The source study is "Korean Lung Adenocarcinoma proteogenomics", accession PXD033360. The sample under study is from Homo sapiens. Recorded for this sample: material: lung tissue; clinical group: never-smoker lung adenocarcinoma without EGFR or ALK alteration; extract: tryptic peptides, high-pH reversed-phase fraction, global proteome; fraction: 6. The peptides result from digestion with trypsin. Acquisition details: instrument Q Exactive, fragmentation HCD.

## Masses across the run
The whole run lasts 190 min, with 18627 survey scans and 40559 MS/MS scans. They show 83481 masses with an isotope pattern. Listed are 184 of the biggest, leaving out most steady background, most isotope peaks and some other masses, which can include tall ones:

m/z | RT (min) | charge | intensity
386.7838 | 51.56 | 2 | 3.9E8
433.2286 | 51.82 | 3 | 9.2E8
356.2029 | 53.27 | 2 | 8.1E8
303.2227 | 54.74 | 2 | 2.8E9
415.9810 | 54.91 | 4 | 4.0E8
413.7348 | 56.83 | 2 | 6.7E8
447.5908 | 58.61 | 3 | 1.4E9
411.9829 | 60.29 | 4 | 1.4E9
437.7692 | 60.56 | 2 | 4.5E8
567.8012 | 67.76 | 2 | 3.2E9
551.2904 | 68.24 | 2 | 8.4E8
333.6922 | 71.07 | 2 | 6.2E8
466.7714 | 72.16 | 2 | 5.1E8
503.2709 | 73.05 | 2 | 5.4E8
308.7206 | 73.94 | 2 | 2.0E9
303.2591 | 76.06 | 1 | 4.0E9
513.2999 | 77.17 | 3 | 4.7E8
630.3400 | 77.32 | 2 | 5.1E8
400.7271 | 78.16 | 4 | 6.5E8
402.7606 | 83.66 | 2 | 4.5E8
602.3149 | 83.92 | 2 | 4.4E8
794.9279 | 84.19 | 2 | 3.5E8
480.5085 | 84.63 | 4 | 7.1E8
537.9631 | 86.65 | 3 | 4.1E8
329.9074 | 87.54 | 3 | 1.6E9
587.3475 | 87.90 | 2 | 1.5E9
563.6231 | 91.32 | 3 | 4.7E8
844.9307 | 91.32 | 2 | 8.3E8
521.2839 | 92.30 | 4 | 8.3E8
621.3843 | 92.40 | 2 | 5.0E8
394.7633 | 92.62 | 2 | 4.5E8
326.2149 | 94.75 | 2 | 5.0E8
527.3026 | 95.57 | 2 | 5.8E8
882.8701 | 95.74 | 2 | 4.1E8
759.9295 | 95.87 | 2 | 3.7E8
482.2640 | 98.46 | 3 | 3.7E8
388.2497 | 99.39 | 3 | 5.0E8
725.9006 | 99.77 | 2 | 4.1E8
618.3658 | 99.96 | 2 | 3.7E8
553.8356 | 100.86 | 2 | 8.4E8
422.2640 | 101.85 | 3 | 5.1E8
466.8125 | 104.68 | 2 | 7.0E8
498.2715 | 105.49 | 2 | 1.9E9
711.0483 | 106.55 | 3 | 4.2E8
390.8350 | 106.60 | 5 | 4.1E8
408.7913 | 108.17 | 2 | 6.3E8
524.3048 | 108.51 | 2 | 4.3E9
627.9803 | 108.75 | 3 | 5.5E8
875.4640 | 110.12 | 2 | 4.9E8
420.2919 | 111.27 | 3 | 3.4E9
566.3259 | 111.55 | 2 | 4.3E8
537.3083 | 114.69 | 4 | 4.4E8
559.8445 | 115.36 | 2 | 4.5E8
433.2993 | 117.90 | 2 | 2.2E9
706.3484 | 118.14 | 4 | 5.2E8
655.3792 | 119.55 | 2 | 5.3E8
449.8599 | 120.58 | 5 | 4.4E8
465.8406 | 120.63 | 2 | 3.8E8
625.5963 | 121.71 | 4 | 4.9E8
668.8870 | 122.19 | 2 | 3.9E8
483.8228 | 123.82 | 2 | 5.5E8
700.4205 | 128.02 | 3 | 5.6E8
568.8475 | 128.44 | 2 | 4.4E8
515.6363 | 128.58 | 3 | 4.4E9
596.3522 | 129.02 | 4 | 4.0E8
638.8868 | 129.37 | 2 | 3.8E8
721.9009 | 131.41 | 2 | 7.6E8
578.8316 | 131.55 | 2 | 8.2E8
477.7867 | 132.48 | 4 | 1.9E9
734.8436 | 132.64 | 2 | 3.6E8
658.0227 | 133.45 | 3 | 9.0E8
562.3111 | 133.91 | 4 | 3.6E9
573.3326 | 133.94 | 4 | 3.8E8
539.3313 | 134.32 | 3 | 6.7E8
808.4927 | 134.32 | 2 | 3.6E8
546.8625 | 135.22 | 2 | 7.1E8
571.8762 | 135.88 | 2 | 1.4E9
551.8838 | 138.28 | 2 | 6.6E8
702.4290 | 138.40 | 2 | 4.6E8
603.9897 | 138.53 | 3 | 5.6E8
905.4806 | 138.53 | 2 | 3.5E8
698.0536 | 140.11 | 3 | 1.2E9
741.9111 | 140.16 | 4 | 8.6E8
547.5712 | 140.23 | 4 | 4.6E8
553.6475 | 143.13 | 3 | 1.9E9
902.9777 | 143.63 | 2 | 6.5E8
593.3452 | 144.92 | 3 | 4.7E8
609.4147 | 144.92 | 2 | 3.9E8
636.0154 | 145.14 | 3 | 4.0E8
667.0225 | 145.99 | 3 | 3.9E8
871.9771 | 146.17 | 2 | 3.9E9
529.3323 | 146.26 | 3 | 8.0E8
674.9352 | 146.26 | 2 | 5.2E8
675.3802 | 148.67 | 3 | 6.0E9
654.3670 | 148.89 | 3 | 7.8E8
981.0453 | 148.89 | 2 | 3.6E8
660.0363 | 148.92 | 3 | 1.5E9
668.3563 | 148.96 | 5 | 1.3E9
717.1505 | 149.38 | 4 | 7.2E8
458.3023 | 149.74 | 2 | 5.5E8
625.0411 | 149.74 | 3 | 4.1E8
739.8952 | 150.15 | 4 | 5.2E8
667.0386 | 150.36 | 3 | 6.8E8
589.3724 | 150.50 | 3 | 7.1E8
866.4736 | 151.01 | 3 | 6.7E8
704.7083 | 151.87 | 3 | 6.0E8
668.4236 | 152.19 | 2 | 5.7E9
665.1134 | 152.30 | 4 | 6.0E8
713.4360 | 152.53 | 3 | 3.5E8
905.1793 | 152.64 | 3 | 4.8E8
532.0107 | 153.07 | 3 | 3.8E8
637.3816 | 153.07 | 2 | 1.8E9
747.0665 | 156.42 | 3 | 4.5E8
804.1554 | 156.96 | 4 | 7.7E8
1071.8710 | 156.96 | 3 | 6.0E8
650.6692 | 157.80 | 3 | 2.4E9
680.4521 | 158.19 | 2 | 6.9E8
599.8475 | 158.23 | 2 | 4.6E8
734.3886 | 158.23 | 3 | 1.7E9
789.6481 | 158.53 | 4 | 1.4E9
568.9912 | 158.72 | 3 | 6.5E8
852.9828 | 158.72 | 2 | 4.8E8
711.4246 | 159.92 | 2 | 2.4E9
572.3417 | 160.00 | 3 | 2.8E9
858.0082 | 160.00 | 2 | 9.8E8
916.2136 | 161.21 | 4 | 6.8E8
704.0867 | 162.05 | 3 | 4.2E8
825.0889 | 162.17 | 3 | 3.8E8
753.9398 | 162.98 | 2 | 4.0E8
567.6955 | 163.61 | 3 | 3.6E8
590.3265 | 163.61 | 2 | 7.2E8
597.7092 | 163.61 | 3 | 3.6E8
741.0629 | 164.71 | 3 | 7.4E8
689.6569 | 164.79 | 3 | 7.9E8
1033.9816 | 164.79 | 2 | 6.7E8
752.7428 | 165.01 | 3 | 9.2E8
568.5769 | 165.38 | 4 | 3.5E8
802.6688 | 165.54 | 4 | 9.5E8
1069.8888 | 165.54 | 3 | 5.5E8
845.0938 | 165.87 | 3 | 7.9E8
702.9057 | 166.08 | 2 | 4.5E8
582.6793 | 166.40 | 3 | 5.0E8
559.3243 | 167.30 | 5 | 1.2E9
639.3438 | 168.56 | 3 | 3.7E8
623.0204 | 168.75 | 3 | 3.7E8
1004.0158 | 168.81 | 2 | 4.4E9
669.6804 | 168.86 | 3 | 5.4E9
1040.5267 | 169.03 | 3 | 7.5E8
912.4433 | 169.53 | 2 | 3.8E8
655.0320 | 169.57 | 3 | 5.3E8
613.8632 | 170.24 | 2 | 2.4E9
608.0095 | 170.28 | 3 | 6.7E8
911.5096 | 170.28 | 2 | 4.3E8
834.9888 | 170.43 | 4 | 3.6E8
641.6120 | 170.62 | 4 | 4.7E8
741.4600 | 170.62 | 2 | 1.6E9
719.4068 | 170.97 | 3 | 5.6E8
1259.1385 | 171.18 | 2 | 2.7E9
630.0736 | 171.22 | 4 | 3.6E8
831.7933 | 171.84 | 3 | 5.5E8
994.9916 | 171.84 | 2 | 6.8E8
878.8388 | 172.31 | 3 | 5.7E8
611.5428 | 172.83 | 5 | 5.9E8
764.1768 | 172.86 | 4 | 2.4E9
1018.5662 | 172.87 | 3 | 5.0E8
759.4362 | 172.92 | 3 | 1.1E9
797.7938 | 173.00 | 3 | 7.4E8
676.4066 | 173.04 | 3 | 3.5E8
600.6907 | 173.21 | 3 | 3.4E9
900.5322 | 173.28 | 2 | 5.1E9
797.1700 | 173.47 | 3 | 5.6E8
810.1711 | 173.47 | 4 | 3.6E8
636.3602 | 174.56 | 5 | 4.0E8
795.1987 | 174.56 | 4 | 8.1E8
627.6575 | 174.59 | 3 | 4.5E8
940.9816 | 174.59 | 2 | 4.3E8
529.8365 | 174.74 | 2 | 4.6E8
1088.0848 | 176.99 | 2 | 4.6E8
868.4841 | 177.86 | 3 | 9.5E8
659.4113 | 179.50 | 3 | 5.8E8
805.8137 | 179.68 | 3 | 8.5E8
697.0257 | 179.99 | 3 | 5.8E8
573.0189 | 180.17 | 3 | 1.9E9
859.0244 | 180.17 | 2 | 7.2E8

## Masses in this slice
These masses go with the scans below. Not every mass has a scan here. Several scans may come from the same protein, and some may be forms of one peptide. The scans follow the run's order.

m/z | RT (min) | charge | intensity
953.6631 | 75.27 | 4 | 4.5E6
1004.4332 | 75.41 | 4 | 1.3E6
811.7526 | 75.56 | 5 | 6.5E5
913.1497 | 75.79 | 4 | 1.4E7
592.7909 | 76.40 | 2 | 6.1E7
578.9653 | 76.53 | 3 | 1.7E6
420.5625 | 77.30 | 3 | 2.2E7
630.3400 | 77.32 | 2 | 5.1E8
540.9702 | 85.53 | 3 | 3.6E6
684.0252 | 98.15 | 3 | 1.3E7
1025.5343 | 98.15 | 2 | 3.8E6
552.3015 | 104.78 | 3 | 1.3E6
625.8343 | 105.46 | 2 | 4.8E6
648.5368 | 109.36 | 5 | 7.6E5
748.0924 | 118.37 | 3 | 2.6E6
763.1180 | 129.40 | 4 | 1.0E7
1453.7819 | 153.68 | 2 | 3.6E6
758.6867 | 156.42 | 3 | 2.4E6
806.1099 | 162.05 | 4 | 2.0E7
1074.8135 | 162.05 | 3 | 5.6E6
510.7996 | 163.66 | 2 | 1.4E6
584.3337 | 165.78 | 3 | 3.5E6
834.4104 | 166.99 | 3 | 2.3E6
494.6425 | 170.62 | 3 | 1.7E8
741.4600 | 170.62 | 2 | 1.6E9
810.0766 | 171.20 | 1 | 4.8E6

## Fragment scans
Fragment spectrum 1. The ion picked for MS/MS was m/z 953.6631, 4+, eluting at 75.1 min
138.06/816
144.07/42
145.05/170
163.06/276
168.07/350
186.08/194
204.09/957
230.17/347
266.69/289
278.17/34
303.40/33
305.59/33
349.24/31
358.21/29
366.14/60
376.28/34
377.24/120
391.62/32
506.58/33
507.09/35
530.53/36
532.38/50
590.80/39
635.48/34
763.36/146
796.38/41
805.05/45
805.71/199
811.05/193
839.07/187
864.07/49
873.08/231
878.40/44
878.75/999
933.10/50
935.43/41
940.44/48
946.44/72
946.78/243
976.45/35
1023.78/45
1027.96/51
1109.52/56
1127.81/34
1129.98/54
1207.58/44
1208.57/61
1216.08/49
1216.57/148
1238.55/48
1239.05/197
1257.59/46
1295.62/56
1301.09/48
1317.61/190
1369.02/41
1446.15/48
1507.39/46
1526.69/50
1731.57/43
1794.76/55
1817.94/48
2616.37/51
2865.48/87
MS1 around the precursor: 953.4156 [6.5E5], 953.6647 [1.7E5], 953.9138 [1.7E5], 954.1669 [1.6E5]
Peptide: (tmt)-FAN(HexNAc2Hex6)NTEGQC(cam)GTC(cam)TNDRK(tmt) via the M+2 peak
Estimated confidence: probable
Protein: Mucin-5AC (MUC5AC, P98088)
Interpreted peaks: 138.06 (oxonium HexNAc fragment) | 144.07 (oxonium HexNAc fragment) | 168.07 (oxonium HexNAc-2H2O) | 186.08 (oxonium HexNAc-H2O) | 204.09 (oxonium HexNAc) | 230.17 (cleaved tag) | 266.69 (y2^2) | 349.24 (a1) | 366.14 (oxonium HexHexNAc) | 376.28 (y1) | 377.24 (b1) | 532.38 (y2) | 590.80 (y8^2) | 763.36 (y11^2) | 811.05 (Y0^3) | 878.40 (y13^2) | 878.75 (Y1^3) | 935.43 (y14^2) | 946.44 (b7-NH3) | 1027.96 (y16^2) | 1216.08 (Y0^2) | 1216.57 (Y0^2+i) | 1317.61 (Y1^2)

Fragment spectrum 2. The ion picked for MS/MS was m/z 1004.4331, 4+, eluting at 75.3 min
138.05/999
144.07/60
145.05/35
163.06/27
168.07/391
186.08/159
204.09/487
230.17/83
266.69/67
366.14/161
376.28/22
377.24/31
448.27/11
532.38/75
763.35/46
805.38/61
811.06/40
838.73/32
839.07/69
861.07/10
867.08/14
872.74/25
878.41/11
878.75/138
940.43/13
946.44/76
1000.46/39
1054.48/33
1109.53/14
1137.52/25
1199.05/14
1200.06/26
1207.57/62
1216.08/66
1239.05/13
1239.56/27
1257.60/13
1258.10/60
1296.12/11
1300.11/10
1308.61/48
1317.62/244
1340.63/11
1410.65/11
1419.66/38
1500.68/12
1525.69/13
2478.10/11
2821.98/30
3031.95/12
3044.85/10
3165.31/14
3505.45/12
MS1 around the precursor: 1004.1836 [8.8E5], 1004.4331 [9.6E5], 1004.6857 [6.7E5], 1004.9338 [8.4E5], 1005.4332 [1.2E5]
Peptide: (tmt)-FAN(HexNAc3Hex6)NTEGQC(cam)GTC(cam)TNDRK(tmt) via the M+2 peak
Estimated confidence: probable
Protein: Mucin-5AC (MUC5AC, P98088)
Interpreted peaks: 138.05 (oxonium HexNAc fragment) | 144.07 (oxonium HexNAc fragment) | 168.07 (oxonium HexNAc-2H2O) | 186.08 (oxonium HexNAc-H2O) | 204.09 (oxonium HexNAc) | 230.17 (cleaved tag) | 266.69 (y2^2) | 366.14 (oxonium HexHexNAc) | 376.28 (y1) | 377.24 (b1) | 448.27 (b2) | 532.38 (y2) | 763.35 (y11^2) | 811.06 (Y0^3) | 878.41 (y13^2) | 878.75 (Y1^3) | 946.44 (b7-NH3) | 1000.46 (Y3^3) | 1054.48 (Y4^3) | 1216.08 (Y0^2) | 1308.61 (b10) | 1317.62 (Y1^2) | 1340.63 (y9) | 1525.69 (y11)

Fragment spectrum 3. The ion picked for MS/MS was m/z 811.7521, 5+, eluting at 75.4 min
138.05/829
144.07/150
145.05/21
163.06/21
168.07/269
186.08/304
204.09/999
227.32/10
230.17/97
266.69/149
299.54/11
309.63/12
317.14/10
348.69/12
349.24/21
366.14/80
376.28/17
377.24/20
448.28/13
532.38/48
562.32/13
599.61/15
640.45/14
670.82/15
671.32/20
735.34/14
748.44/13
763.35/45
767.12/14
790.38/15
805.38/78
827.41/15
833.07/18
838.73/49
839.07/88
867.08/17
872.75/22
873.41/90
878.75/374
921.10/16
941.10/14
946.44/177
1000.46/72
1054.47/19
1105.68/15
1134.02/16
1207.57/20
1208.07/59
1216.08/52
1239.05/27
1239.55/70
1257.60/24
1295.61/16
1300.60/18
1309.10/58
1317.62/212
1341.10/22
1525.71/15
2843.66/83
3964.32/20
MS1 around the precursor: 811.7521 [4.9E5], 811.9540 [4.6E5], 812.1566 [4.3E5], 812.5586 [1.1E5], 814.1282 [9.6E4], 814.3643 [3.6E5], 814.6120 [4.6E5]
Peptide: (tmt)-FAN(HexNAc4Hex5)NTEGQC(cam)GTC(cam)TNDRK(tmt) via the M+1 peak
Estimated confidence: probable
Protein: Mucin-5AC (MUC5AC, P98088)
Interpreted peaks: 138.05 (oxonium HexNAc fragment) | 144.07 (oxonium HexNAc fragment) | 168.07 (oxonium HexNAc-2H2O) | 186.08 (oxonium HexNAc-H2O) | 204.09 (oxonium HexNAc) | 230.17 (cleaved tag) | 266.69 (y2^2) | 349.24 (a1) | 366.14 (oxonium HexHexNAc) | 376.28 (y1) | 377.24 (b1) | 448.28 (b2) | 532.38 (y2) | 562.32 (b3) | 670.82 (y9^2) | 671.32 (y9^2+i) | 763.35 (y11^2) | 878.75 (Y1^3) | 946.44 (b7-NH3) | 1000.46 (Y3^3) | 1054.47 (Y4^3) | 1216.08 (Y0^2) | 1317.62 (Y1^2) | 1525.71 (y11)

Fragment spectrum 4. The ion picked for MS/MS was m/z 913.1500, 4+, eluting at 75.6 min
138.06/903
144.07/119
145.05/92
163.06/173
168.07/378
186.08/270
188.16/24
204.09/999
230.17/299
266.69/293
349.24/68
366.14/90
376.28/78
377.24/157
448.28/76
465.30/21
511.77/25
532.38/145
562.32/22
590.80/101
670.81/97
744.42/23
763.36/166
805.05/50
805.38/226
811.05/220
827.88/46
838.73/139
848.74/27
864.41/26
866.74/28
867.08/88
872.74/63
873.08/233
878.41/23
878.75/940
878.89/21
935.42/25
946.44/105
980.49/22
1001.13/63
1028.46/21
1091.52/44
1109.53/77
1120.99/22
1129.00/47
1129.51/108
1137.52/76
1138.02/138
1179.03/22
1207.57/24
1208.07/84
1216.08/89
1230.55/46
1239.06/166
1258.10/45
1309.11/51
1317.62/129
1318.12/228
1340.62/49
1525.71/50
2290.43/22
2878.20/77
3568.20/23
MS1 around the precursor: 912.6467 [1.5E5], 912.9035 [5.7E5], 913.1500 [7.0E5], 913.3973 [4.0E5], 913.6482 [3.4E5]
Peptide: (tmt)-FAN(HexNAc2Hex5)NTEGQC(cam)GTC(cam)TNDRK(tmt) via the M+2 peak
Estimated confidence: probable
Protein: Mucin-5AC (MUC5AC, P98088)
Interpreted peaks: 138.06 (oxonium HexNAc fragment) | 144.07 (oxonium HexNAc fragment) | 168.07 (oxonium HexNAc-2H2O) | 186.08 (oxonium HexNAc-H2O) | 204.09 (oxonium HexNAc) | 230.17 (cleaved tag) | 266.69 (y2^2) | 349.24 (a1) | 366.14 (oxonium HexHexNAc) | 376.28 (y1) | 377.24 (b1) | 448.28 (b2) | 511.77 (y6^2) | 532.38 (y2) | 562.32 (b3) | 590.80 (y8^2) | 670.81 (y9^2) | 744.42 (y4-NH3) | 763.36 (y11^2) | 811.05 (Y0^3) | 827.88 (y12^2) | 878.41 (y13^2) | 878.75 (Y1^3) | 935.42 (y14^2) | 946.44 (b7-NH3) | 1028.46 (b16^2) | 1091.52 (b8) | 1216.08 (Y0^2) | 1317.62 (Y1^2) | 1318.12 (Y1^2+i) | 1340.62 (y9) | 1525.71 (y11)

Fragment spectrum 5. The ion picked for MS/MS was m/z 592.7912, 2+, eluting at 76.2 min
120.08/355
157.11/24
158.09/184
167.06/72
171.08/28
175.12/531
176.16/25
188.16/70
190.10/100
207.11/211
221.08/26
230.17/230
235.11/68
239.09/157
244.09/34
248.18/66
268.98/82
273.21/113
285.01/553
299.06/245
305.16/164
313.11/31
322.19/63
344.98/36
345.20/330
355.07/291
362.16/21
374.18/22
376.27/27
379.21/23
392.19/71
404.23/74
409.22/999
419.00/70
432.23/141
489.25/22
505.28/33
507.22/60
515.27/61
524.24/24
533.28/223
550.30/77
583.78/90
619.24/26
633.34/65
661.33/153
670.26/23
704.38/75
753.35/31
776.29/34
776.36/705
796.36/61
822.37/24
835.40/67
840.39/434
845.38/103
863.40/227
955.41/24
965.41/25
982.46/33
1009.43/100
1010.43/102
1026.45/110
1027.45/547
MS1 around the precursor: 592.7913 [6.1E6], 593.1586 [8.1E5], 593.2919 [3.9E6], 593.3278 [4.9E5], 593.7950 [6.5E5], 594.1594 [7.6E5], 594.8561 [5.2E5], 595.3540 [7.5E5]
Peptide: (tmt)-DSTQDSFR
Estimated confidence: confident
Protein: Mucin-5AC (MUC5AC, P98088)
Interpreted peaks: 120.08 (imm(F)) | 157.11 (y1-H2O) | 158.09 (y1-NH3) | 175.12 (y1) | 207.11 (internal SF-CO) | 230.17 (cleaved tag) | 235.11 (internal SF) | 244.09 (internal QD) | 305.16 (y2-NH3) | 322.19 (y2) | 345.20 (b1) | 392.19 (y3-NH3) | 404.23 (a2) | 409.22 (y3) | 432.23 (b2) | 505.28 (a3) | 507.22 (y4-NH3) | 515.27 (b3-H2O) | 524.24 (y4) | 533.28 (b3) | 583.78 (precursor-H2O^2) | 633.34 (a4) | 661.33 (b4) | 753.35 (y6) | 776.36 (b5) | 822.37 (y7-H2O) | 835.40 (a6) | 840.39 (y7) | 845.38 (b6-H2O) | 863.40 (b6)

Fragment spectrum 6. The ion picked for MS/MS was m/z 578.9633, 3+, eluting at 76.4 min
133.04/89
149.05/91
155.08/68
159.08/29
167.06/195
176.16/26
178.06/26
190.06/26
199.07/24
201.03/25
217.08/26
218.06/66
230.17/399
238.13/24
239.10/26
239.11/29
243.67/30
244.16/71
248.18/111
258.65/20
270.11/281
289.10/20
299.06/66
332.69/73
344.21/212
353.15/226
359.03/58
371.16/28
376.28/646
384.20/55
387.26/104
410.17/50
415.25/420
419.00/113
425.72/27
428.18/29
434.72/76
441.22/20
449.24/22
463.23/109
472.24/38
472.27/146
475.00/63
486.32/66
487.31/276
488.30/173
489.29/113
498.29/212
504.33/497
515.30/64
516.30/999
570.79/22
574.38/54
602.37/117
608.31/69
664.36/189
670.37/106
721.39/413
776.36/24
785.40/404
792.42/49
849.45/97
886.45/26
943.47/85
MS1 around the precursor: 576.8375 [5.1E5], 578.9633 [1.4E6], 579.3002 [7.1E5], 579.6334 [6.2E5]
Peptide: (tmt)-NATPGDTGAGC(cam)QK(tmt)
Estimated confidence: probable
Protein: Mucin-5AC (MUC5AC, P98088)
Interpreted peaks: 133.04 (imm(C(cam))) | 155.08 (internal PG) | 159.08 (internal TG) | 190.06 (internal GC(cam)-CO) | 199.07 (internal DT-H2O) | 217.08 (internal DT) | 218.06 (internal GC(cam)) | 230.17 (cleaved tag) | 244.16 (y2-NH3^2) | 270.11 (internal PGD) | 289.10 (internal C(cam)Q) | 332.69 (y3^2) | 344.21 (b1) | 371.16 (internal TPGD) | 376.28 (y1) | 387.26 (a2) | 415.25 (b2) | 428.18 (internal PGDTG) | 486.32 (y2-H2O) | 487.31 (y2-NH3) | 488.30 (a3) | 498.29 (b3-H2O) | 504.33 (y2) | 516.30 (b3) | 664.36 (y3) | 670.37 (b5) | 721.39 (y4) | 785.40 (b6) | 792.42 (y5) | 849.45 (y6) | 886.45 (b7) | 943.47 (b8)

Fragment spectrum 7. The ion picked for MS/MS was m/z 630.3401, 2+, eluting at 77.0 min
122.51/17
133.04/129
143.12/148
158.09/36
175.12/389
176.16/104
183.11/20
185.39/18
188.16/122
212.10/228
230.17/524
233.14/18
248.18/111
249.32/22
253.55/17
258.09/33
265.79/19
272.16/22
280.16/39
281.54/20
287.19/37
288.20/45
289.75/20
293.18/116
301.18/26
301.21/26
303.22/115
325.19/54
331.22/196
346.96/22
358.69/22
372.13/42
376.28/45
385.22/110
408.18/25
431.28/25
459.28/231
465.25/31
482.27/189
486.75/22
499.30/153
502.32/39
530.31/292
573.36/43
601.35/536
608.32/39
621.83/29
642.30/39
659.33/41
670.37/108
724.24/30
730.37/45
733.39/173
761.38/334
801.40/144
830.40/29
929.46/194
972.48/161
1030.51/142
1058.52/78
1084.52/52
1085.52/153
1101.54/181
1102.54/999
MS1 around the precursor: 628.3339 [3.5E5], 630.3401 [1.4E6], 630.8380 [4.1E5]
Peptide: (tmt)-TQAAC(cam)PNIR
Estimated confidence: confident
Protein: Mucin-5AC (MUC5AC, P98088)
Interpreted peaks: 133.04 (imm(C(cam))) | 158.09 (y1-NH3) | 175.12 (y1) | 212.10 (internal PN) | 230.17 (cleaved tag) | 258.09 (internal C(cam)P) | 288.20 (y2) | 303.22 (a1) | 325.19 (internal PNI) | 331.22 (b1) | 372.13 (internal C(cam)PN) | 385.22 (y3-NH3) | 431.28 (a2) | 459.28 (b2) | 482.27 (y4-NH3) | 499.30 (y4) | 502.32 (a3) | 530.31 (b3) | 573.36 (a4) | 601.35 (b4) | 621.83 (precursor-NH3^2) | 642.30 (y5-NH3) | 659.33 (y5) | 730.37 (y6) | 733.39 (a5) | 761.38 (b5) | 801.40 (y7) | 929.46 (y8) | 972.48 (b7)

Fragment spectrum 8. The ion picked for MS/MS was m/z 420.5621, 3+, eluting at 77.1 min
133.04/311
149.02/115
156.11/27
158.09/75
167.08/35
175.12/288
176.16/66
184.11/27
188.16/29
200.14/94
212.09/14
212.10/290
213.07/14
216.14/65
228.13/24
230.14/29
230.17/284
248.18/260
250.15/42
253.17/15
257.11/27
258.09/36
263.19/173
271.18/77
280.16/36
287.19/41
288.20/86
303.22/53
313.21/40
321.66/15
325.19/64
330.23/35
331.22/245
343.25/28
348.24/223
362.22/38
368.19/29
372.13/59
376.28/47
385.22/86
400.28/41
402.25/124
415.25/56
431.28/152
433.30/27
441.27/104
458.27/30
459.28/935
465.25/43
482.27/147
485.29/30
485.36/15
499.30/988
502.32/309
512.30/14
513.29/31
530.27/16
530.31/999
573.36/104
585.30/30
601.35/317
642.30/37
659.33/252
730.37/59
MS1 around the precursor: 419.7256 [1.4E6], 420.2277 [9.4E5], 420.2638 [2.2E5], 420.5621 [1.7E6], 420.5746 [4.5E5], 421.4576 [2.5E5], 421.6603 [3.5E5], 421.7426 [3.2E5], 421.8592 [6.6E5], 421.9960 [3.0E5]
The same neutral mass as scan 7, in a different charge state and at about the same time. Recurring here: scan 7's b2, b3, b4, y1, y2, y4, y5 and y6.
Peptide: (tmt)-TQAAC(cam)PNIR
Estimated confidence: confident
Protein: Mucin-5AC (MUC5AC, P98088)
Interpreted peaks: 133.04 (imm(C(cam))) | 158.09 (y1-NH3) | 175.12 (y1) | 184.11 (internal PN-CO) | 200.14 (internal NI-CO) | 212.10 (internal PN) | 228.13 (internal NI) | 230.17 (cleaved tag) | 250.15 (y4^2) | 258.09 (internal C(cam)P) | 271.18 (y2-NH3) | 288.20 (y2) | 303.22 (a1) | 325.19 (internal PNI) | 331.22 (b1) | 372.13 (internal C(cam)PN) | 385.22 (y3-NH3) | 402.25 (y3) | 431.28 (a2) | 441.27 (b2-H2O) | 459.28 (b2) | 482.27 (y4-NH3) | 499.30 (y4) | 502.32 (a3) | 512.30 (b3-H2O) | 513.29 (b3-NH3) | 530.31 (b3) | 573.36 (a4) | 601.35 (b4) | 642.30 (y5-NH3) | 659.33 (y5) | 730.37 (y6)

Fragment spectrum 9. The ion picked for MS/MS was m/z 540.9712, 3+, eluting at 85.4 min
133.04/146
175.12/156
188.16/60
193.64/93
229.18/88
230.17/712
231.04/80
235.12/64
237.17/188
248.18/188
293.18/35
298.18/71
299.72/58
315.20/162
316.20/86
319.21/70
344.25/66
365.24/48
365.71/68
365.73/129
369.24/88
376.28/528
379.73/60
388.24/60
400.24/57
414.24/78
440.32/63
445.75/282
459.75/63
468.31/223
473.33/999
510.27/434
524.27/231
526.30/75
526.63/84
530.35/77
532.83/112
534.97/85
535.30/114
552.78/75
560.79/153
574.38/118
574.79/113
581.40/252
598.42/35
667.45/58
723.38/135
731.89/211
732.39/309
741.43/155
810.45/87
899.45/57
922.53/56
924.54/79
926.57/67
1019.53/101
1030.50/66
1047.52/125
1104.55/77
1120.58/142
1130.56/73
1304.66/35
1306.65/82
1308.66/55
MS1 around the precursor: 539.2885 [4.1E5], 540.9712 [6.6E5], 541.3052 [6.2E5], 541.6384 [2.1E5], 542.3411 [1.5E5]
Peptide: (tmt)-RVLC(cam)C(cam)ETPK(tmt)
Estimated confidence: confident
Protein: Mucin-5AC (MUC5AC, P98088)
Interpreted peaks: 133.04 (imm(C(cam))) | 193.64 (b1^2) | 230.17 (cleaved tag) | 237.17 (y2^2) | 299.72 (b3^2) | 376.28 (y1) | 379.73 (b4^2) | 459.75 (b5^2) | 468.31 (b2-NH3) | 473.33 (y2) | 524.27 (b6^2) | 534.97 (precursor-H2O^3) | 535.30 (precursor-H2O^3+i) | 574.38 (y3) | 574.79 (b7^2) | 581.40 (b3-NH3) | 598.42 (b3) | 741.43 (b4-NH3) | 1019.53 (a6) | 1030.50 (b6-NH3) | 1047.52 (b6) | 1130.56 (b7-H2O)

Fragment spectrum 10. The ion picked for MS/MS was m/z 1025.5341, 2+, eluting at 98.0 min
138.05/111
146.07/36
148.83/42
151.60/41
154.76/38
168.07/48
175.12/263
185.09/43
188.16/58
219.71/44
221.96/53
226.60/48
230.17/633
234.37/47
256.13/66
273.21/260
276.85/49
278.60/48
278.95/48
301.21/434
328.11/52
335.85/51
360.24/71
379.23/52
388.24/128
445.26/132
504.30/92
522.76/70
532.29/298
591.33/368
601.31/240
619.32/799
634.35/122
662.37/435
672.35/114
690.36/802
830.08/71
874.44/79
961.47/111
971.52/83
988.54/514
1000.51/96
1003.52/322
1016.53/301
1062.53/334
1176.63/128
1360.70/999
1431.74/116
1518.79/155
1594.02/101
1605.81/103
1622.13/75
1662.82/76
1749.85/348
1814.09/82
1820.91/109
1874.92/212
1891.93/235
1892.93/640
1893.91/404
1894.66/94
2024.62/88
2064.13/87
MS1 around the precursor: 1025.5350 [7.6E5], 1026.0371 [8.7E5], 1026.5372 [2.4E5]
Peptide: (tmt)-ASGSSAPSSTPGTVSLSTAR
Estimated confidence: confident
Protein: Mucin-5AC (MUC5AC, P98088)
Interpreted peaks: 175.12 (y1) | 185.09 (internal PS) | 230.17 (cleaved tag) | 256.13 (internal SAP) | 273.21 (a1) | 301.21 (b1) | 360.24 (a2) | 388.24 (b2) | 445.26 (b3) | 504.30 (a4) | 532.29 (b4) | 591.33 (a5) | 601.31 (b5-H2O) | 619.32 (b5) | 634.35 (y6) | 662.37 (a6) | 672.35 (b6-H2O) | 690.36 (b6) | 874.44 (b8) | 961.47 (b9) | 971.52 (y10-NH3) | 988.54 (y10) | 1016.53 (precursor-H2O^2) | 1062.53 (b10) | 1176.63 (y12) | 1360.70 (y14) | 1431.74 (y15) | 1518.79 (y16) | 1605.81 (y17) | 1662.82 (y18) | 1749.85 (y19)

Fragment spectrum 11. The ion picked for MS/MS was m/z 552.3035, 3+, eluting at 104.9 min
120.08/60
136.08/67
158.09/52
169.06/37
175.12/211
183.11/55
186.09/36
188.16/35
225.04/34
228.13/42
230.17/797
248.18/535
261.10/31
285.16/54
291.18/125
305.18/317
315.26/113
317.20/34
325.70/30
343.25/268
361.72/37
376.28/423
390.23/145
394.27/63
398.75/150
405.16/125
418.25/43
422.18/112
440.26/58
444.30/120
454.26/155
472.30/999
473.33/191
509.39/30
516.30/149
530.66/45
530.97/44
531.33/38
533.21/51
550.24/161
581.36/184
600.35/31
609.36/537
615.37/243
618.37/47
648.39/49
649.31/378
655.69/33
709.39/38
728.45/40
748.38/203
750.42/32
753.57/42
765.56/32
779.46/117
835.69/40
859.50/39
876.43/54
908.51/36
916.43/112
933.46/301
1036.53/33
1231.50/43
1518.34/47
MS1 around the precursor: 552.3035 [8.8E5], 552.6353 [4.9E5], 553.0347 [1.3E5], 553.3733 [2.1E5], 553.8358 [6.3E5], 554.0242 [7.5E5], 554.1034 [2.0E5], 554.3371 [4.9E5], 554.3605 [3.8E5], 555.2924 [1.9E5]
Peptide: (tmt)-IEHLGQVVQC(cam)SR
Estimated confidence: confident
Protein: Mucin-5AC (MUC5AC, P98088)
Interpreted peaks: 158.09 (y1-NH3) | 175.12 (y1) | 186.09 (internal GQ) | 228.13 (internal QV) | 230.17 (cleaved tag) | 285.16 (internal GQV) | 305.18 (b3^2) | 315.26 (a1) | 343.25 (b1) | 361.72 (b4^2) | 390.23 (b5^2) | 405.16 (y3-NH3) | 422.18 (y3) | 444.30 (a2) | 454.26 (b6^2) | 472.30 (b2) | 533.21 (y4-NH3) | 550.24 (y4) | 581.36 (a3) | 609.36 (b3) | 649.31 (y5) | 748.38 (y6) | 779.46 (b5) | 876.43 (y7) | 916.43 (y8-NH3) | 933.46 (y8)

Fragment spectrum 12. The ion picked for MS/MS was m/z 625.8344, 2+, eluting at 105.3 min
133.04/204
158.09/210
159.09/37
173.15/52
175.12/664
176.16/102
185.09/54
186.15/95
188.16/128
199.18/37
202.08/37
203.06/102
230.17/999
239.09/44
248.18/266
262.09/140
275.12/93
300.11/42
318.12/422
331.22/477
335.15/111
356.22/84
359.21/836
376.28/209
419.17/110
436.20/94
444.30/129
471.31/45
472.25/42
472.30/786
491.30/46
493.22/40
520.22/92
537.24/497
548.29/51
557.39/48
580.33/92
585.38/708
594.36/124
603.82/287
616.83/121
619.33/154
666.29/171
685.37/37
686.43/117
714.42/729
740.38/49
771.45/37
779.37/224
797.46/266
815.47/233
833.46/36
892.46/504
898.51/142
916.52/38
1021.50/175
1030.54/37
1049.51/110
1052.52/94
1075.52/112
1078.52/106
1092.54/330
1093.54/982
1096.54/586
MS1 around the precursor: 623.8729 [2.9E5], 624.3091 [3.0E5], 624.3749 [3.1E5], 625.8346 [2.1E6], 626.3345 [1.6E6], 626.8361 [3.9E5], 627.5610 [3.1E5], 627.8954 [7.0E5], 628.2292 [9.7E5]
Peptide: (tmt)-ELLETTC(cam)R
Estimated confidence: confident
Protein: Acetyl-coenzyme A synthetase 2-like, mitochondrial (ACSS1, Q9NUB1)
Interpreted peaks: 133.04 (imm(C(cam))) | 158.09 (y1-NH3) | 175.12 (y1) | 230.17 (cleaved tag) | 262.09 (internal TC(cam)) | 318.12 (y2-NH3) | 331.22 (a1) | 335.15 (y2) | 356.22 (internal LLE) | 359.21 (b1) | 419.17 (y3-NH3) | 436.20 (y3) | 444.30 (a2) | 472.30 (b2) | 520.22 (y4-NH3) | 537.24 (y4) | 557.39 (a3) | 585.38 (b3) | 616.83 (precursor-H2O^2) | 666.29 (y5) | 686.43 (a4) | 714.42 (b4) | 779.37 (y6) | 797.46 (b5-H2O) | 815.47 (b5) | 892.46 (y7) | 898.51 (b6-H2O) | 916.52 (b6)

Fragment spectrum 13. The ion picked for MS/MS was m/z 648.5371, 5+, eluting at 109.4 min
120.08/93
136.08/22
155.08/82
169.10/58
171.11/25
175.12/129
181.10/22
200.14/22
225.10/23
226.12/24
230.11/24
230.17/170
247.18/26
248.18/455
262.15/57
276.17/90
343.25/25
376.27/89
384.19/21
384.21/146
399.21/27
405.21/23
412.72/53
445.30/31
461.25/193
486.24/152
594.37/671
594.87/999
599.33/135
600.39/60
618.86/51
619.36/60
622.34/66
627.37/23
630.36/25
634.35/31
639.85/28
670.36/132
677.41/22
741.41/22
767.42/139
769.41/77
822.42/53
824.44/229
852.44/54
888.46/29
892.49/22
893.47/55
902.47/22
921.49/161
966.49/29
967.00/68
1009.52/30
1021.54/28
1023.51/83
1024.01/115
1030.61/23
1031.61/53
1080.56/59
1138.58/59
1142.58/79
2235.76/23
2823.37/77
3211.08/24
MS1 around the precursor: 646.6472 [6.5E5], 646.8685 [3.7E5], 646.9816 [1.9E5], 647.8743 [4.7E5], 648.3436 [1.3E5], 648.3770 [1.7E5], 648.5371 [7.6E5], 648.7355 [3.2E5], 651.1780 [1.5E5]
Peptide: (tmt)-TGFSFPTQEPRPQTQNLGTPGPALSHSR via the M+1 peak
Estimated confidence: probable
Other possibilities: (tmt)-TGFSFPTQEPRPQTQN(deam)LGTPGPALSHSR (unlikely)
Protein: Vinexin (SORBS3, O60504)
Interpreted peaks (first sequence): 120.08 (imm(F)) | 175.12 (y1) | 226.12 (internal GPA) | 230.17 (cleaved tag) | 262.15 (y2) | 384.21 (y7^2) | 399.21 (y3) | 412.72 (y8^2) | 461.25 (y9^2) | 486.24 (y4) | 599.33 (y5) | 622.34 (b4) | 670.36 (y6) | 741.41 (a5) | 767.42 (y7) | 769.41 (b5) | 824.44 (y8) | 902.47 (b14^2) | 921.49 (y9) | 966.49 (b15^2) | 967.00 (b15^2+i) | 1023.51 (b16^2) | 1024.01 (b16^2+i)

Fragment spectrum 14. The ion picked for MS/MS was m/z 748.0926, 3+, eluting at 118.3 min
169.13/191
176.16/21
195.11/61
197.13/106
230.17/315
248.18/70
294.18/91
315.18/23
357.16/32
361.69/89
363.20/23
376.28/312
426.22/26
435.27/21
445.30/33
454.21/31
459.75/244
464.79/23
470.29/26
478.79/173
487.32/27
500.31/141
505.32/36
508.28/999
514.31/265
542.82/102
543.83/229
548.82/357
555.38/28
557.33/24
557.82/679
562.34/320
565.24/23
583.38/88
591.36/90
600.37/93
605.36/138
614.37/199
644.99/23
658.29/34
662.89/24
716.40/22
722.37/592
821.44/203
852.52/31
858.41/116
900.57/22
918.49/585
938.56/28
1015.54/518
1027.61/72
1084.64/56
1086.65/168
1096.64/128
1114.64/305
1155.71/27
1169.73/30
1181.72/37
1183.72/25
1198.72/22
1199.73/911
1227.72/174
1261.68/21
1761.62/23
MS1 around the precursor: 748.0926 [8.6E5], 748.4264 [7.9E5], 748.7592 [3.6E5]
Peptide: (tmt)-TRLPTASASLPPVC(cam)GEK(tmt)
Estimated confidence: confident
Protein: Mucin-5AC (MUC5AC, P98088)
Interpreted peaks: 169.13 (internal PV-CO) | 195.11 (internal PP) | 197.13 (internal PV) | 230.17 (cleaved tag) | 294.18 (internal PPV) | 357.16 (internal PVC(cam)) | 361.69 (y4^2) | 376.28 (y1) | 435.27 (b6^2) | 454.21 (internal PPVC(cam)) | 459.75 (y6^2) | 470.29 (b2-NH3) | 478.79 (b7^2) | 487.32 (b2) | 505.32 (y2) | 508.28 (y7^2) | 514.31 (b8^2) | 548.82 (b9-H2O^2) | 557.82 (b9^2) | 562.34 (y3) | 583.38 (b3-NH3) | 605.36 (b10-H2O^2) | 614.37 (b10^2) | 662.89 (b11^2) | 722.37 (y4) | 821.44 (y5) | 852.52 (b6-NH3) | 918.49 (y6) | 938.56 (b7-H2O) | 1015.54 (y7) | 1027.61 (b8) | 1086.65 (a9) | 1096.64 (b9-H2O) | 1114.64 (b9) | 1199.73 (a10) | 1227.72 (b10)

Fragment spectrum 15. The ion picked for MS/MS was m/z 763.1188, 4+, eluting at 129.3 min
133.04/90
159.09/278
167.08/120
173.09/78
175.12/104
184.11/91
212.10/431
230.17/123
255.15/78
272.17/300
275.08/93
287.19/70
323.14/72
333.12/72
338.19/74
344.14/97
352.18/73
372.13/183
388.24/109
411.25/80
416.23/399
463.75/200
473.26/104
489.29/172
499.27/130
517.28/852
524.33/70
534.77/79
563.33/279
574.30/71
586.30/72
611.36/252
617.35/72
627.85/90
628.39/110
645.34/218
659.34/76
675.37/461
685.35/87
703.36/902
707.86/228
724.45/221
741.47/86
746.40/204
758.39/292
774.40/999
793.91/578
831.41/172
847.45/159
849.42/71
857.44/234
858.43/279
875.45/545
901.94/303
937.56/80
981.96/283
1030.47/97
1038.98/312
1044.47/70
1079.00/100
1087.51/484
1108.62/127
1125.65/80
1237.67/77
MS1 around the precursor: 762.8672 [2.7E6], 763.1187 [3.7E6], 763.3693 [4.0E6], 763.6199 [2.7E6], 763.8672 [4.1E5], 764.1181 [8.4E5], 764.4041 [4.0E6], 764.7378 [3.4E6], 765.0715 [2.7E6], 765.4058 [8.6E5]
Peptide: (tmt)-GETWATPNC(cam)SEATC(cam)EGNNVISLRPR via the M+1 peak
Estimated confidence: confident
Protein: Mucin-5AC (MUC5AC, P98088)
Interpreted peaks: 133.04 (imm(C(cam))) | 159.09 (imm(W)) | 173.09 (internal AT) | 175.12 (y1) | 184.11 (internal PN-CO) | 212.10 (internal PN) | 230.17 (cleaved tag) | 255.15 (y2-NH3) | 272.17 (y2) | 275.08 (internal NC(cam)) | 287.19 (b1) | 333.12 (internal ATC(cam)) | 372.13 (internal PNC(cam)) | 388.24 (a2) | 411.25 (y3-NH3) | 416.23 (b2) | 489.29 (a3) | 499.27 (b3-H2O) | 517.28 (b3) | 524.33 (y4-NH3) | 563.33 (y10^2) | 611.36 (y5-NH3) | 627.85 (y11^2) | 628.39 (y5) | 675.37 (a4) | 685.35 (b4-H2O) | 703.36 (b4) | 707.86 (y12^2) | 724.45 (y6-NH3) | 741.47 (y6) | 746.40 (a5) | 758.39 (y13^2) | 774.40 (b5) | 793.91 (y14^2) | 847.45 (a6) | 849.42 (y15-H2O^2) | 857.44 (b6-H2O) | 858.43 (y15^2) | 875.45 (b6) | 901.94 (y16^2) | 937.56 (y8-NH3) | 981.96 (y17^2) | 1030.47 (y18-NH3^2) | 1038.98 (y18^2) | 1079.00 (y19-NH3^2) | 1087.51 (y19^2) | 1108.62 (y10-NH3) | 1125.65 (y10) | 1237.67 (y11-NH3)

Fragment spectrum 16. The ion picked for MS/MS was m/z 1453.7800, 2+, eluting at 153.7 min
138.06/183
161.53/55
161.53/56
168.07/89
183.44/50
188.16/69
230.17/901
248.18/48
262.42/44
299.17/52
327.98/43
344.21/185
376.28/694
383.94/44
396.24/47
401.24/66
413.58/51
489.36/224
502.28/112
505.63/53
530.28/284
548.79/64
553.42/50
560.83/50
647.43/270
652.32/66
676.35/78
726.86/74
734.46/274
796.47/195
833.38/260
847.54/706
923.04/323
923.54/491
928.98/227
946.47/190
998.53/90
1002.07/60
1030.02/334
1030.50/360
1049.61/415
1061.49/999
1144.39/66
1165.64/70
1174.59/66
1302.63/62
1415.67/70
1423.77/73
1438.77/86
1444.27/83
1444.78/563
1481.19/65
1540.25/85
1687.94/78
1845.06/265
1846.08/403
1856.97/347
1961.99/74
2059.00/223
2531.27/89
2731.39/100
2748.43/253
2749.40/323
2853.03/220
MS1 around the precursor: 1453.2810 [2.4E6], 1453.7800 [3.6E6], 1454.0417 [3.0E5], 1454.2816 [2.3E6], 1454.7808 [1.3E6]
Peptide: (tmt)-NGESSELDLQGIRIDSDISGTLK(tmt) via the M+1 peak
Estimated confidence: confident
Protein: Protein canopy homolog 2 (CNPY2, Q9Y2B0)
Interpreted peaks: 230.17 (cleaved tag) | 299.17 (internal LQG) | 344.21 (b1) | 376.28 (y1) | 401.24 (b2) | 489.36 (y2) | 502.28 (a3) | 530.28 (b3) | 647.43 (y4) | 734.46 (y5) | 833.38 (b6) | 847.54 (y6) | 923.04 (y15^2) | 923.54 (y15^2+i) | 928.98 (b15^2) | 946.47 (b7) | 1049.61 (y8) | 1061.49 (b8) | 1174.59 (b9) | 1302.63 (b10) | 1444.27 (precursor-H2O^2) | 1444.78 (precursor-NH3^2) | 1845.06 (y15) | 1856.97 (b15) | 2059.00 (b17)

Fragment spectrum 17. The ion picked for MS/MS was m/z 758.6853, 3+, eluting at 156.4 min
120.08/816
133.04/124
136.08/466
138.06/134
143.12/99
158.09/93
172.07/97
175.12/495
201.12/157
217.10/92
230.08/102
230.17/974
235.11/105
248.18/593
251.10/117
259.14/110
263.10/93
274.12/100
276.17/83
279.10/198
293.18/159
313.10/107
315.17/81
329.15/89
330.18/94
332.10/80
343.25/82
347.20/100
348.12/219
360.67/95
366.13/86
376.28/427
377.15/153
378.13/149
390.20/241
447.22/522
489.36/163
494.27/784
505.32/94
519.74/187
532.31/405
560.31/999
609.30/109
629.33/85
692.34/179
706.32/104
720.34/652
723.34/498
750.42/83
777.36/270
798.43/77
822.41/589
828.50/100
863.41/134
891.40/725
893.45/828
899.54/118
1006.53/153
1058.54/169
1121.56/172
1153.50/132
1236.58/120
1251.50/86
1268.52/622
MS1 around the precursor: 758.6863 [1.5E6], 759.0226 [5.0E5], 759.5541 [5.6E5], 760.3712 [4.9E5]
Peptide: (tmt)-C(cam)GLC(cam)GNFDDIAVNDFATR
Estimated confidence: confident
Protein: Mucin-5AC (MUC5AC, P98088)
Interpreted peaks: 120.08 (imm(F)) | 133.04 (imm(C(cam))) | 158.09 (y1-NH3) | 172.07 (internal GN) | 175.12 (y1) | 230.08 (internal ND) | 230.17 (cleaved tag) | 235.11 (internal FD-CO) | 259.14 (y2-NH3) | 263.10 (internal FD) | 276.17 (y2) | 329.15 (internal VND) | 330.18 (y3-NH3) | 332.10 (internal C(cam)GN) | 347.20 (y3) | 377.15 (internal NFD) | 378.13 (internal FDD) | 390.20 (b1) | 447.22 (b2) | 494.27 (y4) | 532.31 (a3) | 560.31 (b3) | 609.30 (y5) | 692.34 (a4) | 706.32 (y6-NH3) | 720.34 (b4) | 723.34 (y6) | 777.36 (b5) | 822.41 (y7) | 863.41 (a6) | 891.40 (b6) | 893.45 (y8) | 1006.53 (y9) | 1121.56 (y10) | 1153.50 (b8) | 1236.58 (y11) | 1251.50 (b9-NH3) | 1268.52 (b9)

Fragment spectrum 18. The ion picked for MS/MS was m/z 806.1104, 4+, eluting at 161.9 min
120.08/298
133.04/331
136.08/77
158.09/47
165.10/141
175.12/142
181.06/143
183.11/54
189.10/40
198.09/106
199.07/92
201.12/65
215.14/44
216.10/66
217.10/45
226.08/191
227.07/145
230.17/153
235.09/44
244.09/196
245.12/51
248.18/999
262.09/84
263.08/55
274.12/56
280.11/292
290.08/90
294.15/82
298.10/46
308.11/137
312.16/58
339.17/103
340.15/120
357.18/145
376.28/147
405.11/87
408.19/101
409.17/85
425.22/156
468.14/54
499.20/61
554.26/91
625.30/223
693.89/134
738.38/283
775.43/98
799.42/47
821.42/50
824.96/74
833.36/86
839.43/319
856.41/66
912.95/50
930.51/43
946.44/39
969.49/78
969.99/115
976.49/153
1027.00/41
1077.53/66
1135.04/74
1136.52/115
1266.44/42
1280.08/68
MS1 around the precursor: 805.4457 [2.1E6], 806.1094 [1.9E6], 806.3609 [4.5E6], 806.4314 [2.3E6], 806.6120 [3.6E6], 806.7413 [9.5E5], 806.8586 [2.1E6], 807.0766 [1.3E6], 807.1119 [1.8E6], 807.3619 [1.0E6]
Peptide: (tmt)-QDLC(cam)FC(cam)EDTDLLSC(cam)VC(cam)HTLAEYSR
Estimated confidence: probable
Protein: Mucin-5AC (MUC5AC, P98088)
Interpreted peaks: 120.08 (imm(F)) | 133.04 (imm(C(cam))) | 136.08 (imm(Y)) | 158.09 (y1-NH3) | 175.12 (y1) | 230.17 (cleaved tag) | 245.12 (y2-NH3) | 405.11 (internal C(cam)ED) | 408.19 (y3-NH3) | 425.22 (y3) | 468.14 (internal C(cam)FC(cam)) | 554.26 (y4) | 625.30 (y5) | 738.38 (y6) | 821.42 (y7-H2O) | 839.43 (y7) | 976.49 (y8) | 1136.52 (y9)

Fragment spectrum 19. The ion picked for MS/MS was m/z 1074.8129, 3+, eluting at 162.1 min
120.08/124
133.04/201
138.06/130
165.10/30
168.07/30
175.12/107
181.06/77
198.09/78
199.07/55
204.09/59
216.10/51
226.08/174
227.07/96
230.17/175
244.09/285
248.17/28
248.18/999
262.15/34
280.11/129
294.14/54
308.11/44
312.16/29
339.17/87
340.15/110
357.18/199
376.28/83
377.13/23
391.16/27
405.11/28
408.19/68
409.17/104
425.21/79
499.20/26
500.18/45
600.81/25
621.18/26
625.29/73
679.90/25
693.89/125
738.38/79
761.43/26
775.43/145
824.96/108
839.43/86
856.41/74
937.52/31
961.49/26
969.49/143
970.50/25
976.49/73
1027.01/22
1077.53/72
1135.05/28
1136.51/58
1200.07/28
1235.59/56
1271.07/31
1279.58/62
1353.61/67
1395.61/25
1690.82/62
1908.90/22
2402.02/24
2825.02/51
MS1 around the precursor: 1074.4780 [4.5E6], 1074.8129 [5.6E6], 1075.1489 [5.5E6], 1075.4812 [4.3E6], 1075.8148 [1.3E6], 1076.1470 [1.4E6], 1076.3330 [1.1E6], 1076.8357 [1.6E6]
Peptide: (tmt)-QDLC(cam)FC(cam)EDTDLLSC(cam)VC(cam)HTLAEYSR via the M+1 peak
Estimated confidence: probable
Protein: Mucin-5AC (MUC5AC, P98088)
Interpreted peaks: 120.08 (imm(F)) | 133.04 (imm(C(cam))) | 175.12 (y1) | 230.17 (cleaved tag) | 262.15 (y2) | 408.19 (y3-NH3) | 425.21 (y3) | 625.29 (y5) | 738.38 (y6) | 839.43 (y7) | 976.49 (y8) | 1136.51 (y9) | 1235.59 (y10) | 1395.61 (y11) | 1690.82 (y14-H2O)

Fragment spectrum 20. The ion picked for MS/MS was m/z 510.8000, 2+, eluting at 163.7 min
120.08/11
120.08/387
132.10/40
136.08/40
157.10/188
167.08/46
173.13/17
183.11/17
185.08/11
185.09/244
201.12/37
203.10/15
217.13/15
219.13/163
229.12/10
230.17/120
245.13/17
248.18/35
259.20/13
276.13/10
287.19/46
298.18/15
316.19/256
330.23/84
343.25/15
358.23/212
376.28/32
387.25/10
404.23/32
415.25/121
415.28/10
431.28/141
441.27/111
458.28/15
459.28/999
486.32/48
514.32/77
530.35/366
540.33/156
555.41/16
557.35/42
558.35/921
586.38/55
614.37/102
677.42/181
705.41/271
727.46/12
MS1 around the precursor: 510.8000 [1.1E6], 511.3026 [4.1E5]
Peptide: (tmt)-GATVFPSL
Estimated confidence: confident
Protein: Mucin-5AC (MUC5AC, P98088)
Interpreted peaks: 120.08 (imm(F)) | 132.10 (y1) | 157.10 (internal PS-CO) | 167.08 (internal PS-H2O) | 185.09 (internal PS) | 201.12 (y2-H2O) | 217.13 (internal FP-CO) | 219.13 (y2) | 230.17 (cleaved tag) | 245.13 (internal FP) | 259.20 (a1) | 287.19 (b1) | 298.18 (y3-H2O) | 316.19 (y3) | 330.23 (a2) | 358.23 (b2) | 431.28 (a3) | 441.27 (b3-H2O) | 459.28 (b3) | 530.35 (a4) | 540.33 (b4-H2O) | 558.35 (b4) | 677.42 (a5) | 705.41 (b5)

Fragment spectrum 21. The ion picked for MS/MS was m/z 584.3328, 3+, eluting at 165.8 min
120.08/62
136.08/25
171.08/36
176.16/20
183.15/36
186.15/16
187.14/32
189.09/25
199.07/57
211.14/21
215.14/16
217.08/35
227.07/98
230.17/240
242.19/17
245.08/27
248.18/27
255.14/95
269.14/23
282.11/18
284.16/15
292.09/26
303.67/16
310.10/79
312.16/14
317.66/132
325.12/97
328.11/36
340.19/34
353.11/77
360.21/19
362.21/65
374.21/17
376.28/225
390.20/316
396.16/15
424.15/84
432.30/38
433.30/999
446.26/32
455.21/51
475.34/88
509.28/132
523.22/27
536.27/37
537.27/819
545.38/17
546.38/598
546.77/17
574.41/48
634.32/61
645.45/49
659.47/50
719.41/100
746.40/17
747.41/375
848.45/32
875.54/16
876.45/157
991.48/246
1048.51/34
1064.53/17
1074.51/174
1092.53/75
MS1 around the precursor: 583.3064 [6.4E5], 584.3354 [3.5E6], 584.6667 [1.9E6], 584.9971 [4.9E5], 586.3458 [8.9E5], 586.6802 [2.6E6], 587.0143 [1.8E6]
Peptide: (tmt)-C(cam)FPLEDTLLGK(tmt)
Estimated confidence: confident
Protein: Wings apart-like protein homolog (WAPL, Q7Z5K2)
Interpreted peaks: 120.08 (imm(F)) | 183.15 (internal PL-CO) | 187.14 (internal TL-CO) | 189.09 (internal DT-CO) | 199.07 (internal DT-H2O) | 211.14 (internal PL) | 215.14 (internal TL) | 217.08 (internal DT) | 227.07 (internal ED-H2O) | 230.17 (cleaved tag) | 245.08 (internal ED) | 340.19 (internal PLE) | 362.21 (a1) | 376.28 (y1) | 390.20 (b1) | 433.30 (y2) | 455.21 (internal PLED) | 509.28 (a2) | 537.27 (b2) | 546.38 (y3) | 634.32 (b3) | 659.47 (y4) | 719.41 (a4) | 747.41 (b4) | 848.45 (a5) | 875.54 (y6) | 876.45 (b5) | 991.48 (b6) | 1064.53 (a7) | 1074.51 (b7-H2O) | 1092.53 (b7)

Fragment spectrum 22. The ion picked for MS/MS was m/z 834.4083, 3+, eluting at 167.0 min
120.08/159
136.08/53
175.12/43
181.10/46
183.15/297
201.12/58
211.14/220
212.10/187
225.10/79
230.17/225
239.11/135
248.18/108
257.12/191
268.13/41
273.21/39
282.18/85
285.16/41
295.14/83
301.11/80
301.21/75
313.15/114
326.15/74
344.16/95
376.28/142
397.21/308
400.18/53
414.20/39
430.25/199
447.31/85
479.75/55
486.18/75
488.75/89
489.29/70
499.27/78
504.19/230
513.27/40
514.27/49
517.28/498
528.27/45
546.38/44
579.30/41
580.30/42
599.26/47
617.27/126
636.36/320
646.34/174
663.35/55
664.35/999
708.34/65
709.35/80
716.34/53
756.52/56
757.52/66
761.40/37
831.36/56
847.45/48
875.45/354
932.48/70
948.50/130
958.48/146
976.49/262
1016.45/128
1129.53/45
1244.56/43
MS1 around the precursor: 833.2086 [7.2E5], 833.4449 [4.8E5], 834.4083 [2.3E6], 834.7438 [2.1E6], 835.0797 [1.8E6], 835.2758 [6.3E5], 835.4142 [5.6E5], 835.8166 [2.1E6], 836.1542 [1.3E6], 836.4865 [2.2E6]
Peptide: (tmt)-AESFPNTPLADLGQDVIC(cam)SHT
Estimated confidence: confident
Protein: Mucin-5AC (MUC5AC, P98088)
Interpreted peaks: 120.08 (imm(F)) | 183.15 (internal PL-CO) | 211.14 (internal PL) | 212.10 (internal PN) | 225.10 (internal SH) | 230.17 (cleaved tag) | 239.11 (y2-H2O) | 257.12 (y2) | 273.21 (a1) | 282.18 (internal PLA) | 295.14 (internal PNT-H2O) | 301.11 (internal GQD) | 301.21 (b1) | 313.15 (internal PNT) | 326.15 (y3-H2O) | 344.16 (y3) | 397.21 (internal PLAD) | 400.18 (internal GQDV) | 414.20 (internal DLGQ) | 430.25 (b2) | 486.18 (y4-H2O) | 489.29 (a3) | 499.27 (b3-H2O) | 504.19 (y4) | 517.28 (b3) | 599.26 (y5-H2O) | 617.27 (y5) | 636.36 (a4) | 646.34 (b4-H2O) | 664.35 (b4) | 716.34 (y6) | 761.40 (b5) | 831.36 (y7) | 847.45 (a6) | 875.45 (b6) | 948.50 (a7) | 958.48 (b7-H2O) | 976.49 (b7) | 1016.45 (y9) | 1129.53 (y10) | 1244.56 (y11)

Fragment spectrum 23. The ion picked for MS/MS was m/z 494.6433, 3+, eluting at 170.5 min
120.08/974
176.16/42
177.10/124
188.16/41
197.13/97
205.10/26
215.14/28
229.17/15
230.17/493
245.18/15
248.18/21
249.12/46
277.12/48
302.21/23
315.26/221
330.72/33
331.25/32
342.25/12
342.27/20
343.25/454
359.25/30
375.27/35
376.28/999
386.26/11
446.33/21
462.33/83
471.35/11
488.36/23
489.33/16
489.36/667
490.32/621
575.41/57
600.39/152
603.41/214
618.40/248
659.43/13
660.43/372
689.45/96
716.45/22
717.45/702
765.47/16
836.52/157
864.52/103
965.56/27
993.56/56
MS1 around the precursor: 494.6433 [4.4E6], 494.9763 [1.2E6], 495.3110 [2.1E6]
Peptide: (tmt)-IFLGGFELK(tmt)
Estimated confidence: confident
Protein: Mucin-5AC (MUC5AC, P98088)
Interpreted peaks: 120.08 (imm(F)) | 177.10 (internal GF-CO) | 205.10 (internal GF) | 230.17 (cleaved tag) | 245.18 (y2^2) | 249.12 (internal FE-CO) | 277.12 (internal FE) | 315.26 (a1) | 343.25 (b1) | 359.25 (y1-NH3) | 376.28 (y1) | 462.33 (a2) | 471.35 (y2-H2O) | 489.36 (y2) | 490.32 (b2) | 575.41 (a3) | 600.39 (y3-H2O) | 603.41 (b3) | 618.40 (y3) | 660.43 (b4) | 689.45 (a5) | 717.45 (b5) | 765.47 (y4) | 836.52 (a6) | 864.52 (b6) | 965.56 (a7) | 993.56 (b7)

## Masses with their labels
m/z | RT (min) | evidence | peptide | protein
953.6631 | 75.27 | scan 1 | (tmt)-FAN(HexNAc2Hex6)NTEGQC(cam)GTC(cam)TNDRK(tmt) via the M+2 peak | MUC5AC
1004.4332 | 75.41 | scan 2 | (tmt)-FAN(HexNAc3Hex6)NTEGQC(cam)GTC(cam)TNDRK(tmt) via the M+2 peak | MUC5AC
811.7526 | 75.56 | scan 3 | (tmt)-FAN(HexNAc4Hex5)NTEGQC(cam)GTC(cam)TNDRK(tmt) via the M+1 peak | MUC5AC
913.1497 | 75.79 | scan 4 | (tmt)-FAN(HexNAc2Hex5)NTEGQC(cam)GTC(cam)TNDRK(tmt) via the M+2 peak | MUC5AC
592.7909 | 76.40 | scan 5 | (tmt)-DSTQDSFR | MUC5AC
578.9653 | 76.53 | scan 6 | (tmt)-NATPGDTGAGC(cam)QK(tmt) | MUC5AC
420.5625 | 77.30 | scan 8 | (tmt)-TQAAC(cam)PNIR | MUC5AC
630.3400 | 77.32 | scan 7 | (tmt)-TQAAC(cam)PNIR | MUC5AC
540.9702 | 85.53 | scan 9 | (tmt)-RVLC(cam)C(cam)ETPK(tmt) | MUC5AC
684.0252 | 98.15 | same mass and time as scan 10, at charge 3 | (tmt)-ASGSSAPSSTPGTVSLSTAR | MUC5AC
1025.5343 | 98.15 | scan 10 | (tmt)-ASGSSAPSSTPGTVSLSTAR | MUC5AC
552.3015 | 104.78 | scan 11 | (tmt)-IEHLGQVVQC(cam)SR | MUC5AC
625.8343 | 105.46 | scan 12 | (tmt)-ELLETTC(cam)R | ACSS1
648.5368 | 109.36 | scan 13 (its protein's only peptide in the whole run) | (tmt)-TGFSFPTQEPRPQTQNLGTPGPALSHSR via the M+1 peak | SORBS3 (rests on one peptide)
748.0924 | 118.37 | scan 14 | (tmt)-TRLPTASASLPPVC(cam)GEK(tmt) | MUC5AC
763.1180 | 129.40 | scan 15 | (tmt)-GETWATPNC(cam)SEATC(cam)EGNNVISLRPR via the M+1 peak | MUC5AC
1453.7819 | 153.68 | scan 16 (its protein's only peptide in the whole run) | (tmt)-NGESSELDLQGIRIDSDISGTLK(tmt) via the M+1 peak | CNPY2 (rests on one peptide)
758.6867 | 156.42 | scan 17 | (tmt)-C(cam)GLC(cam)GNFDDIAVNDFATR | MUC5AC
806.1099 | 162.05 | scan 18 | (tmt)-QDLC(cam)FC(cam)EDTDLLSC(cam)VC(cam)HTLAEYSR | MUC5AC
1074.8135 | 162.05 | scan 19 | (tmt)-QDLC(cam)FC(cam)EDTDLLSC(cam)VC(cam)HTLAEYSR via the M+1 peak | MUC5AC
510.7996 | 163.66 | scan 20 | (tmt)-GATVFPSL | MUC5AC
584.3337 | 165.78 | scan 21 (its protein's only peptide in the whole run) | (tmt)-C(cam)FPLEDTLLGK(tmt) | WAPL (rests on one peptide)
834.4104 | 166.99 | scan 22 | (tmt)-AESFPNTPLADLGQDVIC(cam)SHT | MUC5AC
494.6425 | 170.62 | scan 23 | (tmt)-IFLGGFELK(tmt) | MUC5AC
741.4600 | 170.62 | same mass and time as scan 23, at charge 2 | (tmt)-IFLGGFELK(tmt) | MUC5AC
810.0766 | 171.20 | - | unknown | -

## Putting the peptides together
- Scans 1, 2, 3, 4, 5, 6, 7, 8, 9, 10, 11, 14, 15, 17, 18, 19, 20, 22 and 23: 14 peptides of Mucin-5AC (MUC5AC, P98088). These scans cover residues 56-63, 293-316, 602-610, 813-825, 938-945, 966-974, 1033-1050, 1370-1386, 1503-1522, 1626-1646, 1802-1813, 2210-2218, 4862-4886 and 5055-5071 of its 5654 residues.